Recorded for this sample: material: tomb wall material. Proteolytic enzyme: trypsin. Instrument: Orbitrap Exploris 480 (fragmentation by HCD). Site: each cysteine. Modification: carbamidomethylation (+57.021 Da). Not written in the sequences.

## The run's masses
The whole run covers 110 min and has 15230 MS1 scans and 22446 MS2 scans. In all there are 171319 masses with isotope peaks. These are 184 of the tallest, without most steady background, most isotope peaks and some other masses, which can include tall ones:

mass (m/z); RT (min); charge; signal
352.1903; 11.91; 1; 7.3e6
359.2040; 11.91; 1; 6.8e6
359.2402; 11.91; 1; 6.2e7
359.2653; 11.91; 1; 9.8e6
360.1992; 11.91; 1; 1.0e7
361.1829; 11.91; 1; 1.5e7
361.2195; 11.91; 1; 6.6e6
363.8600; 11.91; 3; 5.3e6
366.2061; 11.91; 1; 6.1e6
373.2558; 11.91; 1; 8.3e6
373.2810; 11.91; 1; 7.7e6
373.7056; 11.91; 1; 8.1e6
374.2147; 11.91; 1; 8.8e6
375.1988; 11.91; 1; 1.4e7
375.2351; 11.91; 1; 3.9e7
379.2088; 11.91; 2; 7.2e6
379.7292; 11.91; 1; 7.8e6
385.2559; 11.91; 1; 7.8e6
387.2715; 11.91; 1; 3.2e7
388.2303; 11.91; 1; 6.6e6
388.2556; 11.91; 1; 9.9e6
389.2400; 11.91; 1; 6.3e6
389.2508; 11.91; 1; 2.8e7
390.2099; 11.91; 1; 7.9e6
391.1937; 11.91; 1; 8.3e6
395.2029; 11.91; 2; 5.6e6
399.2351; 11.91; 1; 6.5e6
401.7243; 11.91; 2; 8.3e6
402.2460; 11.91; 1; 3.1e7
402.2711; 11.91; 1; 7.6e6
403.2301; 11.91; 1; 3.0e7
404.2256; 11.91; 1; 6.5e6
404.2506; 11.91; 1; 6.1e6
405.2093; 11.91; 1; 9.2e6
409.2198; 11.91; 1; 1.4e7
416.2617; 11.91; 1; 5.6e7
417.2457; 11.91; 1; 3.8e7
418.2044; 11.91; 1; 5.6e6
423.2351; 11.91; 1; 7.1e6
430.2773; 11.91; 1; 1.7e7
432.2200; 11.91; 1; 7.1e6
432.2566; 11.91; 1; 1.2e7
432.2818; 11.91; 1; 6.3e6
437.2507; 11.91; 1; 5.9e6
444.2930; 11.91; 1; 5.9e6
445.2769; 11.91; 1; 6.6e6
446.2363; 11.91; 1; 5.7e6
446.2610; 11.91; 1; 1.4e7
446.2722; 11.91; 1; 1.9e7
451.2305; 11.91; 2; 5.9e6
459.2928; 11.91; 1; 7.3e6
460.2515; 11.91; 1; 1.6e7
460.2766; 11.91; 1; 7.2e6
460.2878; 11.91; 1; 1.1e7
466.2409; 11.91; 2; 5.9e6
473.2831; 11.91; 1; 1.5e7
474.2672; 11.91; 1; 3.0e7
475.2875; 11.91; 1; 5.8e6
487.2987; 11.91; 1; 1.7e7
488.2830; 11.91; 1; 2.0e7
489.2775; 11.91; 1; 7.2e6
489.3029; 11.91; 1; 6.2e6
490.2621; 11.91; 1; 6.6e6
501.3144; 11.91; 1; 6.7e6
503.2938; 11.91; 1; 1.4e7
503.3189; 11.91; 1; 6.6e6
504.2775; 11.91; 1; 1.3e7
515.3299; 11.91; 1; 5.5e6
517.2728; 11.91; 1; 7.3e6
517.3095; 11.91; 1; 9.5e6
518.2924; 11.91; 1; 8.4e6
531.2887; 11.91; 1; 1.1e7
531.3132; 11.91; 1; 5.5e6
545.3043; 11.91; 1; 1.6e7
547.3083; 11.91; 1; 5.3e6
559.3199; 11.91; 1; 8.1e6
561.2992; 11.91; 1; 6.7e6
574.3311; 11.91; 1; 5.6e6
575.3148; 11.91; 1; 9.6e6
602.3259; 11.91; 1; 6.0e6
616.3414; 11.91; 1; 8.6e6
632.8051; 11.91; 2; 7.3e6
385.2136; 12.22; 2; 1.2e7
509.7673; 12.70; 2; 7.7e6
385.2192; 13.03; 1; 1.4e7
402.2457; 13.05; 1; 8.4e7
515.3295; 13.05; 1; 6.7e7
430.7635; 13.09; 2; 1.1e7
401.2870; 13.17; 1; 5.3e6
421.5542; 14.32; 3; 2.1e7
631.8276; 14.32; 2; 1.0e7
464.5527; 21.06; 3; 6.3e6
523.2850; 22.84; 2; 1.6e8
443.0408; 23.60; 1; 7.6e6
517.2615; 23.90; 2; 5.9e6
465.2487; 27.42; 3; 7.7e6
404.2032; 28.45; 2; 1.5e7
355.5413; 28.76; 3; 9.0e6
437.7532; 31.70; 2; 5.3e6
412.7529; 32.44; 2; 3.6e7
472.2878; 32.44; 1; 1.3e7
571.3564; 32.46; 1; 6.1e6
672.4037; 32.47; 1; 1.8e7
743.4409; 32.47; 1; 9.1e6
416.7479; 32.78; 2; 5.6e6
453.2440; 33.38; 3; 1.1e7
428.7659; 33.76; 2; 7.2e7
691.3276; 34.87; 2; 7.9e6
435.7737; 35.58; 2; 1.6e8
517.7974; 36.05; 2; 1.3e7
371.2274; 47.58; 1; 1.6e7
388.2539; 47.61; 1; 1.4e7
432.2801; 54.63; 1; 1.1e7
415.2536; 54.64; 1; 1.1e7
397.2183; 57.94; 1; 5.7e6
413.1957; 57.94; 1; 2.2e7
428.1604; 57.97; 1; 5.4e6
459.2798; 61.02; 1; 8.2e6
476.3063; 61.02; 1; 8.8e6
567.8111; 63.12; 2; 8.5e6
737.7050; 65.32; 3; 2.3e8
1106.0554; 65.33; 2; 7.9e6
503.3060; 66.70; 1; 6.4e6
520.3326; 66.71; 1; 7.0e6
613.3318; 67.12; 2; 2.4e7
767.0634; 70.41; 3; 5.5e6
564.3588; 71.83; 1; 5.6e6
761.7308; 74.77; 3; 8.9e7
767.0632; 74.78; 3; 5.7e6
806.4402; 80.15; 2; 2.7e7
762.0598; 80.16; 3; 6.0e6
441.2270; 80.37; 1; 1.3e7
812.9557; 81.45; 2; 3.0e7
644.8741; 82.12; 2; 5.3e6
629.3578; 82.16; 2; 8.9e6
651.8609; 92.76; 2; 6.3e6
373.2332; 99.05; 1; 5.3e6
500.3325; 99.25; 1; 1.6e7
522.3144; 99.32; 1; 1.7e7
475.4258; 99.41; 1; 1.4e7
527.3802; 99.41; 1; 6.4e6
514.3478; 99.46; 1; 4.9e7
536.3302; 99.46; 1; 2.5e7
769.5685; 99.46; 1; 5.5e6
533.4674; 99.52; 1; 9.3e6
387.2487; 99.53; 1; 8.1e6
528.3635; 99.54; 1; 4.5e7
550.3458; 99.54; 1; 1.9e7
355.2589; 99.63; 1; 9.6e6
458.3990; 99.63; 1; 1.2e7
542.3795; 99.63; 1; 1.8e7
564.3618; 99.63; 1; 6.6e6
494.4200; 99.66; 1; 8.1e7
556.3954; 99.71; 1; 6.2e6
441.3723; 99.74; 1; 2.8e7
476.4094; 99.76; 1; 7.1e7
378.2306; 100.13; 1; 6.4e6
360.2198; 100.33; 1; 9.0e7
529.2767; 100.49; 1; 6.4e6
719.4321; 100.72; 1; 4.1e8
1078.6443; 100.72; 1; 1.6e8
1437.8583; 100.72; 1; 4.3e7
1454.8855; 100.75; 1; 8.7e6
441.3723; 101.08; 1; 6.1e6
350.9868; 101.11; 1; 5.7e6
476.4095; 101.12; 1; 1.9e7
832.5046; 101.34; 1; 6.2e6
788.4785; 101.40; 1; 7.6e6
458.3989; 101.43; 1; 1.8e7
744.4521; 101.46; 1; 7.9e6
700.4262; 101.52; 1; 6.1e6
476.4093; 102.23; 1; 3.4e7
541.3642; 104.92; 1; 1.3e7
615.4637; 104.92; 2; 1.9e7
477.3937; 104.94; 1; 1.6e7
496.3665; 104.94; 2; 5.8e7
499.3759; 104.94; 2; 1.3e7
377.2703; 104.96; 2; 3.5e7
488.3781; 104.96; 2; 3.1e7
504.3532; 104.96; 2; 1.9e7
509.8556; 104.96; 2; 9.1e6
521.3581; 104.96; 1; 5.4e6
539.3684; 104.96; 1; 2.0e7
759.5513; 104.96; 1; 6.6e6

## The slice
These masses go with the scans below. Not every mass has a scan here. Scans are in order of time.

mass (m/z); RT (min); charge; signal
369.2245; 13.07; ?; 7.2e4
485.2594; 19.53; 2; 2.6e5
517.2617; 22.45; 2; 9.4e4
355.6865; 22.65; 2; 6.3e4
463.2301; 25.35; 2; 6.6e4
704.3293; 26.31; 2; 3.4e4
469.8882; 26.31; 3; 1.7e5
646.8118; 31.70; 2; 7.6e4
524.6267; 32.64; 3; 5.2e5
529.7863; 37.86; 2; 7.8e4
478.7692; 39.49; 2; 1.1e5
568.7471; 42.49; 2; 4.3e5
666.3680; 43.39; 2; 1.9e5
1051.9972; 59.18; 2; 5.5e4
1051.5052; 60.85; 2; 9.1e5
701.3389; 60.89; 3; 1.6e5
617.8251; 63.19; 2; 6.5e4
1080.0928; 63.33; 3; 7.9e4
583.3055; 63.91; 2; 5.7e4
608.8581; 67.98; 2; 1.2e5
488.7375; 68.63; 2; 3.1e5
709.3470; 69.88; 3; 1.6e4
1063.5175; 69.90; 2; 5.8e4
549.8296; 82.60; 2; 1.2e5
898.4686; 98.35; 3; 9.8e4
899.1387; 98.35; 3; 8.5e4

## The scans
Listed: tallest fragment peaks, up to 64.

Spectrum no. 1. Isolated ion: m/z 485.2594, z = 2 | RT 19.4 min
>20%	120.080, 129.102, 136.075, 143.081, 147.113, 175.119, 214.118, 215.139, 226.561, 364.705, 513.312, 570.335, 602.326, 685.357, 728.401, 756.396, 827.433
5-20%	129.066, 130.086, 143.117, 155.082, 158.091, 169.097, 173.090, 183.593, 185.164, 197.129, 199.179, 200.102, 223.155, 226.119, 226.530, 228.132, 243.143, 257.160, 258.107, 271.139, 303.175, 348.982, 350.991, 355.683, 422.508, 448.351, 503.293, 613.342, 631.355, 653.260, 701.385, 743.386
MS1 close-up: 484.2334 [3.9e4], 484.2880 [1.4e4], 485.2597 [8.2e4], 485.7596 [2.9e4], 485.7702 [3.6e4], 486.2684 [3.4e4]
Best match: AAAADGPLAGR (high)
Ions assigned:
ion	m/z
int. AG	129.066
b(2)	143.081
int. GP	155.082
y(1)-17	158.091
y(1)	175.119
b(3)	214.118
y(5)^2+	257.160
int. AAD	258.107
y(3)	303.175
y(5)	513.312
y(6)	570.335
y(7)	685.357
y(8)	756.396
y(9)	827.433

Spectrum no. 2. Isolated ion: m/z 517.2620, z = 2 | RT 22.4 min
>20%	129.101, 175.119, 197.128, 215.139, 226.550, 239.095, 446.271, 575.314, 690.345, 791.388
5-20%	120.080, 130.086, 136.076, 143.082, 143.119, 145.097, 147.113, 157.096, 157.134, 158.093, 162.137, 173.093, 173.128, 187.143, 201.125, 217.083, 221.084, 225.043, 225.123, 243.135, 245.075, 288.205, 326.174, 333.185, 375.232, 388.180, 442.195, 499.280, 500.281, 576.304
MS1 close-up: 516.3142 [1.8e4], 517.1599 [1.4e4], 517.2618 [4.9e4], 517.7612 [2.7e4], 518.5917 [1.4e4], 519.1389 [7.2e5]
Best match: ELTDEAVTR (high)
Ions assigned:
ion	m/z
y(1)-17	158.093
int. VT-28	173.128
y(1)	175.119
int. VT	201.125
a(2)	215.139
int. TD	217.083
b(2)-18	225.123
b(2)	243.135
int. DE	245.075
b(3)-18	326.174
y(3)	375.232
y(4)	446.271
y(5)	575.314
y(6)	690.345
y(7)	791.388

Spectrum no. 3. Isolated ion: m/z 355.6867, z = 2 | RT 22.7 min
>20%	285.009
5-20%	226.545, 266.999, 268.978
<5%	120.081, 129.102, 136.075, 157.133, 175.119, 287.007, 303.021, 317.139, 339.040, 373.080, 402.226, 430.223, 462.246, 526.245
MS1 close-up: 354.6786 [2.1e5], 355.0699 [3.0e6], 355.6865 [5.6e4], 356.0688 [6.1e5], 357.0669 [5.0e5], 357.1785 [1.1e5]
Best match: none found

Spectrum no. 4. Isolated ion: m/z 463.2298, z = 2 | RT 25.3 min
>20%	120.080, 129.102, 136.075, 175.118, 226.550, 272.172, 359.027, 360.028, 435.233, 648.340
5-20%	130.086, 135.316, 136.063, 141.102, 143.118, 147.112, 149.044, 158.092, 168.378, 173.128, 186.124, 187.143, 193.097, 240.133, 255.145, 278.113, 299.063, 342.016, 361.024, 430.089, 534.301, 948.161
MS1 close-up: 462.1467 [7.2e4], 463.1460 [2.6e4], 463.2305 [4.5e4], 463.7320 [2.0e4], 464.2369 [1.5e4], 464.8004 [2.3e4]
Best match: GGYNVYPR (fairly high)
Ions assigned:
ion	m/z
immonium Y	136.075
y(1)-17	158.092
y(1)	175.118
y(2)-17	255.145
y(2)	272.172
b(3)	278.113
y(3)	435.233
y(4)	534.301
y(5)	648.340

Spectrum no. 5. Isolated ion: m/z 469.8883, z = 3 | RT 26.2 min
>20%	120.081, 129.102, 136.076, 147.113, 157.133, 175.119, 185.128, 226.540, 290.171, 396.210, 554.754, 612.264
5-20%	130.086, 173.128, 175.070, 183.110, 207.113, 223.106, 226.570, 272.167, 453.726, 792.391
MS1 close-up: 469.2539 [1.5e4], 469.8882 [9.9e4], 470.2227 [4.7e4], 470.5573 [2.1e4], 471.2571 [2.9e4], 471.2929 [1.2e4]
Best match: ALDSDDPDFRTR (high)
Ions assigned:
ion	m/z
immonium F	120.081
a(2)	157.133
y(1)	175.119
b(2)	185.128
y(4)^2+	290.171
y(6)^2+	396.210
y(7)^2+	453.726
y(9)^2+	554.754
y(10)^2+	612.264

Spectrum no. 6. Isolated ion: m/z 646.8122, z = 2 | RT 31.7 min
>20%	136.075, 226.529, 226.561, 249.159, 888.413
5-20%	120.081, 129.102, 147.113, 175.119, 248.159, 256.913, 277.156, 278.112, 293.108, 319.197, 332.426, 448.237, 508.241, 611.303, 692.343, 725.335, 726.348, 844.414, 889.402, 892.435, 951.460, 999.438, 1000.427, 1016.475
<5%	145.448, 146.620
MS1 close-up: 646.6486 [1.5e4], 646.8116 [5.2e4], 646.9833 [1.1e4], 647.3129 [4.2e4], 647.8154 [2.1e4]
Best match: no peptide assigned

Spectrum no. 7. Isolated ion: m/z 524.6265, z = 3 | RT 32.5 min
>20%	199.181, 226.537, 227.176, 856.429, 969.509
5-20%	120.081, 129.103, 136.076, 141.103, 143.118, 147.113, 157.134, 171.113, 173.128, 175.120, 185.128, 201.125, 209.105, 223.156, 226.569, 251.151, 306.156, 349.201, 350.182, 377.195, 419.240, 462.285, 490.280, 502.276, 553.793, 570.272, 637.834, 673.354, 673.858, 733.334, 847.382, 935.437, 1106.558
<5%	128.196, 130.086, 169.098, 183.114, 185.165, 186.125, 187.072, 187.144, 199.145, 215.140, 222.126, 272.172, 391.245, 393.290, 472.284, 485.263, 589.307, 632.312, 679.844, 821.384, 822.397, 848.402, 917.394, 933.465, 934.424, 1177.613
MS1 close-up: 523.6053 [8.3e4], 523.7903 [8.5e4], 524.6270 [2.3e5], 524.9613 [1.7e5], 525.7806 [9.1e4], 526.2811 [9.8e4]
Best match: LLAPAHLPQEQAQR (high)
Ions assigned:
ion	m/z
int. AP-28	141.103
int. LA-28	157.134
int. AP	169.098
y(1)	175.120
int. LA	185.128
a(2)	199.181
int. AH	209.105
int. HL-28	223.156
b(2)	227.176
int. HL	251.151
int. PAH	306.156
int. APAH	377.195
int. PAHL	419.240
b(9)-18^2+	462.285
y(8)^2+	485.263
y(4)	502.276
y(9)^2+	553.793
y(10)^2+	589.307
y(11)^2+	637.834
y(12)^2+	673.354
y(12)^2+ 13C	673.858
y(7)	856.429
y(8)	969.509
y(9)	1106.558
y(10)	1177.613

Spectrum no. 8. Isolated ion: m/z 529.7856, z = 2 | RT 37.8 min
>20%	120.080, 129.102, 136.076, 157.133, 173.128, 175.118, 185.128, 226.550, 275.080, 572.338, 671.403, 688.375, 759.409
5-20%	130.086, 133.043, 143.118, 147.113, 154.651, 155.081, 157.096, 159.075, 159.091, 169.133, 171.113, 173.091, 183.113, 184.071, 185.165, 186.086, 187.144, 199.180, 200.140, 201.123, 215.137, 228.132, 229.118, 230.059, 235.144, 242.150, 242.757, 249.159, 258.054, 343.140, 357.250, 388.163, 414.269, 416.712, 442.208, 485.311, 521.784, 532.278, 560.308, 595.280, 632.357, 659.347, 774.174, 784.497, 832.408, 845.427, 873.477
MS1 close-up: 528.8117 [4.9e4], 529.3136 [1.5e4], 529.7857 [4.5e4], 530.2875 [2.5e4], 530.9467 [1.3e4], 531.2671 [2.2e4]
Best match: CNLVSAGPLK (high)
Ions assigned:
ion	m/z
y(1)-18	129.102
y(1)-17	130.086
a(1)	133.043
y(1)	147.113
b(2)-17	258.054
b(2)	275.080
y(3)	357.250
b(3)	388.163
y(4)	414.269
y(5)	485.311
y(6)	572.338
y(7)	671.403
y(8)	784.497

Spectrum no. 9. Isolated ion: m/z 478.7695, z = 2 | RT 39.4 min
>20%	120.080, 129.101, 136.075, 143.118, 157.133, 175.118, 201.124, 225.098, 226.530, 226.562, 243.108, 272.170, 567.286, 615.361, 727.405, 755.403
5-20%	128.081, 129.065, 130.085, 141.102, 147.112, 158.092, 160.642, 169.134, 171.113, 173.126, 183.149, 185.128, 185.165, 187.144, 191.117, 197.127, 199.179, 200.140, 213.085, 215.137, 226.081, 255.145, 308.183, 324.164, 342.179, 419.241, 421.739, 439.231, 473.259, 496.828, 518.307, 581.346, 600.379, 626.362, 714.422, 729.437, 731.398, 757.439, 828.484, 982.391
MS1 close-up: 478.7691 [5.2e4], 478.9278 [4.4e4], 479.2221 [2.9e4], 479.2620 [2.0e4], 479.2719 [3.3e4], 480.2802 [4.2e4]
Best match: QNVPVFPR (high)
Ions assigned:
ion	m/z
immonium F	120.080
y(1)-17	158.092
y(1)	175.118
b(2)-18	225.098
b(2)-17	226.081
b(2)	243.108
y(2)-17	255.145
y(2)	272.170
y(5)^2+	308.183
b(3)-18	324.164
b(3)	342.179
y(3)	419.241
b(4)	439.231
y(4)	518.307
y(5)	615.361
y(6)	714.422
y(7)	828.484

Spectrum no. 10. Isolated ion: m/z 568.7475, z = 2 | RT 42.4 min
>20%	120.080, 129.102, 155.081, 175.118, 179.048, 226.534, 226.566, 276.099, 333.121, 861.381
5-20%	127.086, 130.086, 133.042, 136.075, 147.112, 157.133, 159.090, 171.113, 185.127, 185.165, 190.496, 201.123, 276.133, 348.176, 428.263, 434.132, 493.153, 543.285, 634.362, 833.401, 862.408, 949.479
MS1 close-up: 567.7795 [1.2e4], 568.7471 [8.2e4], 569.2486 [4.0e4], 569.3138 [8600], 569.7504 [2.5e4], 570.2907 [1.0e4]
Best match: KLWDTCGPC (high)
Ions assigned:
ion	m/z
immonium C(cam)	133.042
immonium W	159.090
y(1)	179.048
y(2)	276.099
y(3)	333.121
b(3)	428.263
int. DTCG	434.132
y(4)	493.153
b(4)	543.285
b(7)	861.381

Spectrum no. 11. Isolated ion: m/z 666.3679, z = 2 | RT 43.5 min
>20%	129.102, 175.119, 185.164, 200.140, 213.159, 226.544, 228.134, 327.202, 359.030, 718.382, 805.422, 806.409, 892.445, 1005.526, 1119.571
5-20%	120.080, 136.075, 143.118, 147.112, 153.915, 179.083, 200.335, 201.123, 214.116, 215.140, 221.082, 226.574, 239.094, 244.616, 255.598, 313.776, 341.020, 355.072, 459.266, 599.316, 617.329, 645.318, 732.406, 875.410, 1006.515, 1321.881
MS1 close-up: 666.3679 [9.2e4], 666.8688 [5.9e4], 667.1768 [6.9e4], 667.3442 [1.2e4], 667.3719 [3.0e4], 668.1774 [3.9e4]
Best match: IVNLSSTSALGNR (high)
Ions assigned:
ion	m/z
y(1)	175.119
a(2)	185.164
int. NL-28	200.140
int. LS	201.123
b(2)	213.159
int. VN	214.116
int. NL	228.134
b(3)	327.202
y(4)	459.266
y(6)	617.329
y(7)	718.382
y(9)	892.445
y(10)	1005.526
y(11)	1119.571

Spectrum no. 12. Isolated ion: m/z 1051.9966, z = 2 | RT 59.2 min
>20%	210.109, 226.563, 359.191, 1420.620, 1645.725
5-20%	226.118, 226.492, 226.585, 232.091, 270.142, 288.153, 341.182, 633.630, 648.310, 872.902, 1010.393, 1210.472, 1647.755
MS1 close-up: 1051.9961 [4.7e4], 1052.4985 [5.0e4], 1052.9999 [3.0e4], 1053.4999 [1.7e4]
Best match: TSVAVPQPIAESCN(deam)ELCAR (fairly high)
Ions assigned:
ion	m/z
int. PQ	226.118
b(3)-18	270.142
b(3)	288.153
b(4)-18	341.182
b(4)	359.191
y(5)	648.310
y(15)^2+	872.902
y(8)	1010.393
y(10)	1210.472
y(12)	1420.620
y(14)	1645.725

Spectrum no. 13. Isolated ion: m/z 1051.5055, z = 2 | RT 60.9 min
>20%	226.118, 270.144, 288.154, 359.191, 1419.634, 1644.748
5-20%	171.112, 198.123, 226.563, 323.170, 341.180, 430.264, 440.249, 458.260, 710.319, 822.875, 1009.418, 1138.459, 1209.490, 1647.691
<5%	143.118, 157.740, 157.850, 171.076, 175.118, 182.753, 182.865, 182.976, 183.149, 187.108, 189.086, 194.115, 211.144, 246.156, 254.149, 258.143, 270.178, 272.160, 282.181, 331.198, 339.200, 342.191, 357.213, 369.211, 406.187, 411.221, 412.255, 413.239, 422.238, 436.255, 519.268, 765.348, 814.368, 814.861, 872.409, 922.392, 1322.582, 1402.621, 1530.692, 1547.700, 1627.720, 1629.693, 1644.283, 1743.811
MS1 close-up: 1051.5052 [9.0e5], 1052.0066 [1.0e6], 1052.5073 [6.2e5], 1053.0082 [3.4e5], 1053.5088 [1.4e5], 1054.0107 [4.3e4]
Compared with scan 12, the neutral mass is about 0.98 Da lighter. The peaks in common include scan 12's b(3) and b(4). Shifted by that mass, divided by the ion's charge: scan 12's y(8) to 1009.418, y(10) to 1209.490, y(12) to 1419.634, y(14) to 1644.748, y(15)^2+ to 872.409.
Best match: TSVAVPQPIAESCNELCAR (high)
Ions assigned:
ion	m/z
int. VA-28	143.118
b(2)-18	171.076
int. VA	171.112
y(1)	175.118
int. PI-28	183.149
int. SV	187.108
b(2)	189.086
int. PQ-28	198.123
int. PI	211.144
int. PQ	226.118
y(2)	246.156
int. SVA	258.143
b(3)-18	270.144
int. PIA	282.181
b(3)	288.154
int. PQP	323.170
a(4)	331.198
int. QPI	339.200
b(4)-18	341.180
int. SVAV	357.213
b(4)	359.191
y(3)	406.187
int. PIAE	411.221
int. VPQP	422.238
a(5)	430.264
int. PQPI	436.255
b(5)-18	440.249
b(5)	458.260
y(4)	519.268
y(12)^2+	710.319
y(13)-18^2+	765.348
y(14)-17^2+	814.368
y(14)^2+	822.875
y(15)^2+	872.409
y(7)	922.392
y(8)	1009.418
y(9)	1138.459
y(10)	1209.490
y(11)	1322.582
y(12)	1419.634
y(13)	1547.700
y(14)-17	1627.720
y(14)	1644.748
y(15)	1743.811

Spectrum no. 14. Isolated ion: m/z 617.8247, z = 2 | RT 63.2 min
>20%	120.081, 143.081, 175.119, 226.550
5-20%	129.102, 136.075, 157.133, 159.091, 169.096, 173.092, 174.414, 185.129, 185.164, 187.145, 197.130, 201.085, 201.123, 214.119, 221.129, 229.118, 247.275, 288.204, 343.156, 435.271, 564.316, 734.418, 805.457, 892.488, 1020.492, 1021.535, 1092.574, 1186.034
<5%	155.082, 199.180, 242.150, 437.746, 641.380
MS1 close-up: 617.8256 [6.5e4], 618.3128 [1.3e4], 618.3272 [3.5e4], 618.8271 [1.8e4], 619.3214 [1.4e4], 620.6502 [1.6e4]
Best match: no peptide assigned

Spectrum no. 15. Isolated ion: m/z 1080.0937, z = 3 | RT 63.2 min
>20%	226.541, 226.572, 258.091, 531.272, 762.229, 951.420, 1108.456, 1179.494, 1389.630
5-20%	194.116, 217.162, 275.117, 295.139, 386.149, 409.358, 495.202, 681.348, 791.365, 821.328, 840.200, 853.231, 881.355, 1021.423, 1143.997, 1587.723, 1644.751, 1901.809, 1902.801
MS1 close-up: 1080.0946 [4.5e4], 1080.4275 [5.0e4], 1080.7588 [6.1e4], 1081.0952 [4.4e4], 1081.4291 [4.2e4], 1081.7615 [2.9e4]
Best match: (ac)-SCCDQCVPCQPCGPTPLASSCNEPCVR (fairly high)
Ions assigned:
ion	m/z
int. PC	258.091
int. PCQ	386.149
y(4)	531.272
b(6)	853.231
y(17)^2+	951.420
y(8)	1021.423
y(9)	1108.456
y(20)^2+	1143.997
y(10)	1179.494
y(12)	1389.630
y(14)	1587.723
y(15)	1644.751

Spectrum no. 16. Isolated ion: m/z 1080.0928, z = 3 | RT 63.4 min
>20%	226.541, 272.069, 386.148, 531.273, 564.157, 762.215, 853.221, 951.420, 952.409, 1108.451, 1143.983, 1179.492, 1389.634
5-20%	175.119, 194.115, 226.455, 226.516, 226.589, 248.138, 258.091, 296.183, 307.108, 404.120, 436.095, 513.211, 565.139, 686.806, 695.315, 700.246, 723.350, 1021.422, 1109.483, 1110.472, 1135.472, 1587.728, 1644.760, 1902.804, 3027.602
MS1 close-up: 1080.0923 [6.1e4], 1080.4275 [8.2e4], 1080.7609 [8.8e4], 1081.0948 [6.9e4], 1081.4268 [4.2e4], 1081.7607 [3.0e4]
The same precursor as scan 15 and at about the same time. Recurring here: that scan's y(8), y(9), y(10), y(12), y(14), y(15), y(17)^2+ and y(20)^2+.
Best match: (ac)-SCCDQCVPCQPCGPTPLASSCNEPCVR (fairly high)
Ions assigned:
ion	m/z
y(1)	175.119
int. PC	258.091
b(2)-18	272.069
int. PCQ	386.148
int. CCD	436.095
int. PCGPT	513.211
y(4)	531.273
int. CCDQ	564.157
b(4)	565.139
y(12)-17^2+	686.806
y(12)^2+	695.315
b(6)	853.221
y(17)^2+	951.420
y(8)	1021.422
y(9)	1108.451
y(20)-17^2+	1135.472
y(20)^2+	1143.983
y(10)	1179.492
y(12)	1389.634
y(14)	1587.728
y(15)	1644.760

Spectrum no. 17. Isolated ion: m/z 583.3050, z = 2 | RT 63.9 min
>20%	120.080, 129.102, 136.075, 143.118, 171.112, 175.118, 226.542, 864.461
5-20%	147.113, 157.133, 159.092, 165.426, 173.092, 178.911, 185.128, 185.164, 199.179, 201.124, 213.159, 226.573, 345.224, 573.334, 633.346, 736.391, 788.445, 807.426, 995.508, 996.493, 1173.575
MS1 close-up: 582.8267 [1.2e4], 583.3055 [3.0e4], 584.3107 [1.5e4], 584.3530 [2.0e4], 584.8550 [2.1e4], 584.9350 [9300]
Best match: AVMGAYLDGLR (high)
Ions assigned:
ion	m/z
immonium Y	136.075
a(2)	143.118
b(2)	171.112
y(1)	175.118
y(3)	345.224
y(5)	573.334
y(6)	736.391
y(7)	807.426
y(8)	864.461
y(9)	995.508

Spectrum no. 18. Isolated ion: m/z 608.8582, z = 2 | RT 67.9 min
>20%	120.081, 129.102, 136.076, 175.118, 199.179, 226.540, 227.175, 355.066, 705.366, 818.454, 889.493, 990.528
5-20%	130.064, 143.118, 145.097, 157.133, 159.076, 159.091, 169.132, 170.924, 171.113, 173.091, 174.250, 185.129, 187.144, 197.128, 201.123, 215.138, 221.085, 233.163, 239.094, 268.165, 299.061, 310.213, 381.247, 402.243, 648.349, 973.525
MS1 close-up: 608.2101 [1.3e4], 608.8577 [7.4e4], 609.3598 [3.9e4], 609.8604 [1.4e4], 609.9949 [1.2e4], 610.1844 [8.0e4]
Best match: LLTALGLTMQR (high)
Ions assigned:
ion	m/z
int. LG-28	143.118
int. TA-28	145.097
int. AL-28	157.133
int. LG	171.113
int. TA	173.091
y(1)	175.118
int. AL	185.129
int. LT-28	187.144
int. LT-18	197.128
a(2)	199.179
int. LT	215.138
b(2)	227.175
b(3)-18	310.213
b(4)-18	381.247
y(5)	648.349
y(6)	705.366
y(7)	818.454
y(8)	889.493
y(9)	990.528

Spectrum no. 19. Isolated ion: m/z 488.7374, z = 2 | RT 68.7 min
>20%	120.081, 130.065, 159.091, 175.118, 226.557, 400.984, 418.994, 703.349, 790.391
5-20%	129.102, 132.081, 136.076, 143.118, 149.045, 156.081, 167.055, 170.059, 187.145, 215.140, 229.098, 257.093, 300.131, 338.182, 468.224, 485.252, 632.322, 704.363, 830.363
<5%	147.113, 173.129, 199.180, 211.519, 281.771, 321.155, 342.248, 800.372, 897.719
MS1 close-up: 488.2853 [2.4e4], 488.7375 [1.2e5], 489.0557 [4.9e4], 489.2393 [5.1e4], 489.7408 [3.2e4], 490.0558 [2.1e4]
Best match: not identified

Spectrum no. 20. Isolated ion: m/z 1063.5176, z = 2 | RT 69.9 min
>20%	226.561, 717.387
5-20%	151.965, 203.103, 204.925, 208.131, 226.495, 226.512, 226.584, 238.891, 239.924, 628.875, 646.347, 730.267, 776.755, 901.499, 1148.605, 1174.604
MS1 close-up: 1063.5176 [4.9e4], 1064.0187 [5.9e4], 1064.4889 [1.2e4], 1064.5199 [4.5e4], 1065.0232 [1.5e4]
Best match: TTTGTDFDLDASAIAVNTQGK (fairly high)
Ions assigned:
ion	m/z
b(2)	203.103
y(6)	646.347
y(7)	717.387
y(9)	901.499
y(12)	1174.604

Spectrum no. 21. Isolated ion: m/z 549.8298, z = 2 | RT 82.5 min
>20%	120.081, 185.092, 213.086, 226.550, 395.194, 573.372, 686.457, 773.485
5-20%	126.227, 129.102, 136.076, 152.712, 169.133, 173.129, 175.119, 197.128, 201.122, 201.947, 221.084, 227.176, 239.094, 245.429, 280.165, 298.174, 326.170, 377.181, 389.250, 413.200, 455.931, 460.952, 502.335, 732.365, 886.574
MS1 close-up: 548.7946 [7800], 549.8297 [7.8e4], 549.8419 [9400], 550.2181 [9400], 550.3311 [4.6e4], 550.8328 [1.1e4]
Best match: DPLLLLSATR (very low)
Ions assigned:
ion	m/z
int. LS-28	173.129
y(1)	175.119
a(2)	185.092
int. LS	201.122
b(2)	213.086
int. LL	227.176
a(3)	298.174
b(3)	326.170
y(7)	773.485
y(8)	886.574

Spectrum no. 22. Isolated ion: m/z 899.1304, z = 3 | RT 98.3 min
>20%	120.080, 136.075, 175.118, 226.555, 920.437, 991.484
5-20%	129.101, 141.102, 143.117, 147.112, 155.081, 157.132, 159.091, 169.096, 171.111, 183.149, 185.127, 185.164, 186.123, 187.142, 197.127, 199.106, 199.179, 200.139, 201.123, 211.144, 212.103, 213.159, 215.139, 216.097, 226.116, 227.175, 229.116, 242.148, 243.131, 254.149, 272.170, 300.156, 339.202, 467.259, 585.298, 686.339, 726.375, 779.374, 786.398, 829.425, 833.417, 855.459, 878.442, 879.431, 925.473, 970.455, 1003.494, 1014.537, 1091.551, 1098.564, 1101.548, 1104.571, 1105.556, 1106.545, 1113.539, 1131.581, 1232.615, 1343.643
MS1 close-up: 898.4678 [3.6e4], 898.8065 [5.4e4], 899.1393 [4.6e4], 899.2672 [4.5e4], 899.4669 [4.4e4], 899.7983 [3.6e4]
Best match: ILVDYYGTPTPIQ(deam)QLASFTSPEPR isolated at M+1 (low); ILVDYYGTPTPIQQLASFTSPEPR isolated at M+2 (very low); ILVDYYGTPTPIQQ(deam)LASFTSPEPR isolated at M+1 (very low)
The 1 Da shift has two readings: isotope or deamidation.
Ions assigned (best match):
ion	m/z
immonium F	120.080
immonium Y	136.075
y(1)	175.118
a(2)	199.179
b(2)	227.175
y(2)	272.170
int. TPT	300.156
y(5)	585.298
y(6)	686.339
y(14)^2+	786.398
y(7)	833.417
y(8)	920.437
b(8)	925.473
y(9)	991.484
y(10)	1104.571
b(10)-18	1105.556
y(11)	1232.615
y(12)-18	1343.643

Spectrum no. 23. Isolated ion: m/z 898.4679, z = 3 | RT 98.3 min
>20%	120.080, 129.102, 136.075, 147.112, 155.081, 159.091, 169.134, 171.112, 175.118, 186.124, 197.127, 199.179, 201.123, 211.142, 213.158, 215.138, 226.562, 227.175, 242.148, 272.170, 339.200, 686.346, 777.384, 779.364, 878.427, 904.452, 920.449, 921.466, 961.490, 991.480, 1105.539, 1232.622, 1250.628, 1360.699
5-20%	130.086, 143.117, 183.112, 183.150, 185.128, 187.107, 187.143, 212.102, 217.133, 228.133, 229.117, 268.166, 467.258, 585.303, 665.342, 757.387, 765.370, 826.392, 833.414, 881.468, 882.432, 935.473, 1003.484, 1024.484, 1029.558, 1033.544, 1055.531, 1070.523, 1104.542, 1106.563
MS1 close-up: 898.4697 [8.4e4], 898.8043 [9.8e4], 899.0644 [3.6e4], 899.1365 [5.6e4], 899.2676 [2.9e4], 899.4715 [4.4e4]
Best match: ILVDYYGTPTPIQQLASFTSPEPR (fairly high)
Ions assigned:
ion	m/z
immonium F	120.080
immonium Y	136.075
y(1)	175.118
a(2)	199.179
b(2)	227.175
y(2)	272.170
int. PIQ	339.200
int. PIQQ	467.258
y(5)	585.303
y(6)	686.346
y(7)	833.414
y(8)	920.449
y(17)^2+	935.473
y(9)	991.480
b(10)-18	1105.539
y(11)	1232.622
y(12)	1360.699

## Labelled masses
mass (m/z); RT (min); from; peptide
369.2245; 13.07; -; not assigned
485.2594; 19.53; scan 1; AAAADGPLAGR
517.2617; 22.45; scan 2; ELTDEAVTR
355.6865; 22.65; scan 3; not assigned
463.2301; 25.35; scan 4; GGYNVYPR
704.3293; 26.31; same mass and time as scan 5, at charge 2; ALDSDDPDFRTR
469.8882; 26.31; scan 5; ALDSDDPDFRTR
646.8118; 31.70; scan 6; not assigned
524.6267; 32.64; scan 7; LLAPAHLPQEQAQR
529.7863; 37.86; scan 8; CNLVSAGPLK
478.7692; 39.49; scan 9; QNVPVFPR
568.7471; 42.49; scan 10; KLWDTCGPC
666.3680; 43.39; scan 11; IVNLSSTSALGNR
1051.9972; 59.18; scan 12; TSVAVPQPIAESCN(deam)ELCAR
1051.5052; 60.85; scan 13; TSVAVPQPIAESCNELCAR
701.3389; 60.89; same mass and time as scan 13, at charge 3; TSVAVPQPIAESCNELCAR
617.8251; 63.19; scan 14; not assigned
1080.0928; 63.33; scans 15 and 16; (ac)-SCCDQCVPCQPCGPTPLASSCNEPCVR
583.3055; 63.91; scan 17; AVMGAYLDGLR
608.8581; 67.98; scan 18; LLTALGLTMQR
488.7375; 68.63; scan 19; not assigned
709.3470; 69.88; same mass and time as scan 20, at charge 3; TTTGTDFDLDASAIAVNTQGK
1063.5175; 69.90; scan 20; TTTGTDFDLDASAIAVNTQGK
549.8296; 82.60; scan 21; DPLLLLSATR (only a guess)
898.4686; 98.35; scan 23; ILVDYYGTPTPIQQLASFTSPEPR
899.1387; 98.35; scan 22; ILVDYYGTPTPIQ(deam)QLASFTSPEPR isolated at M+1 (uncertain)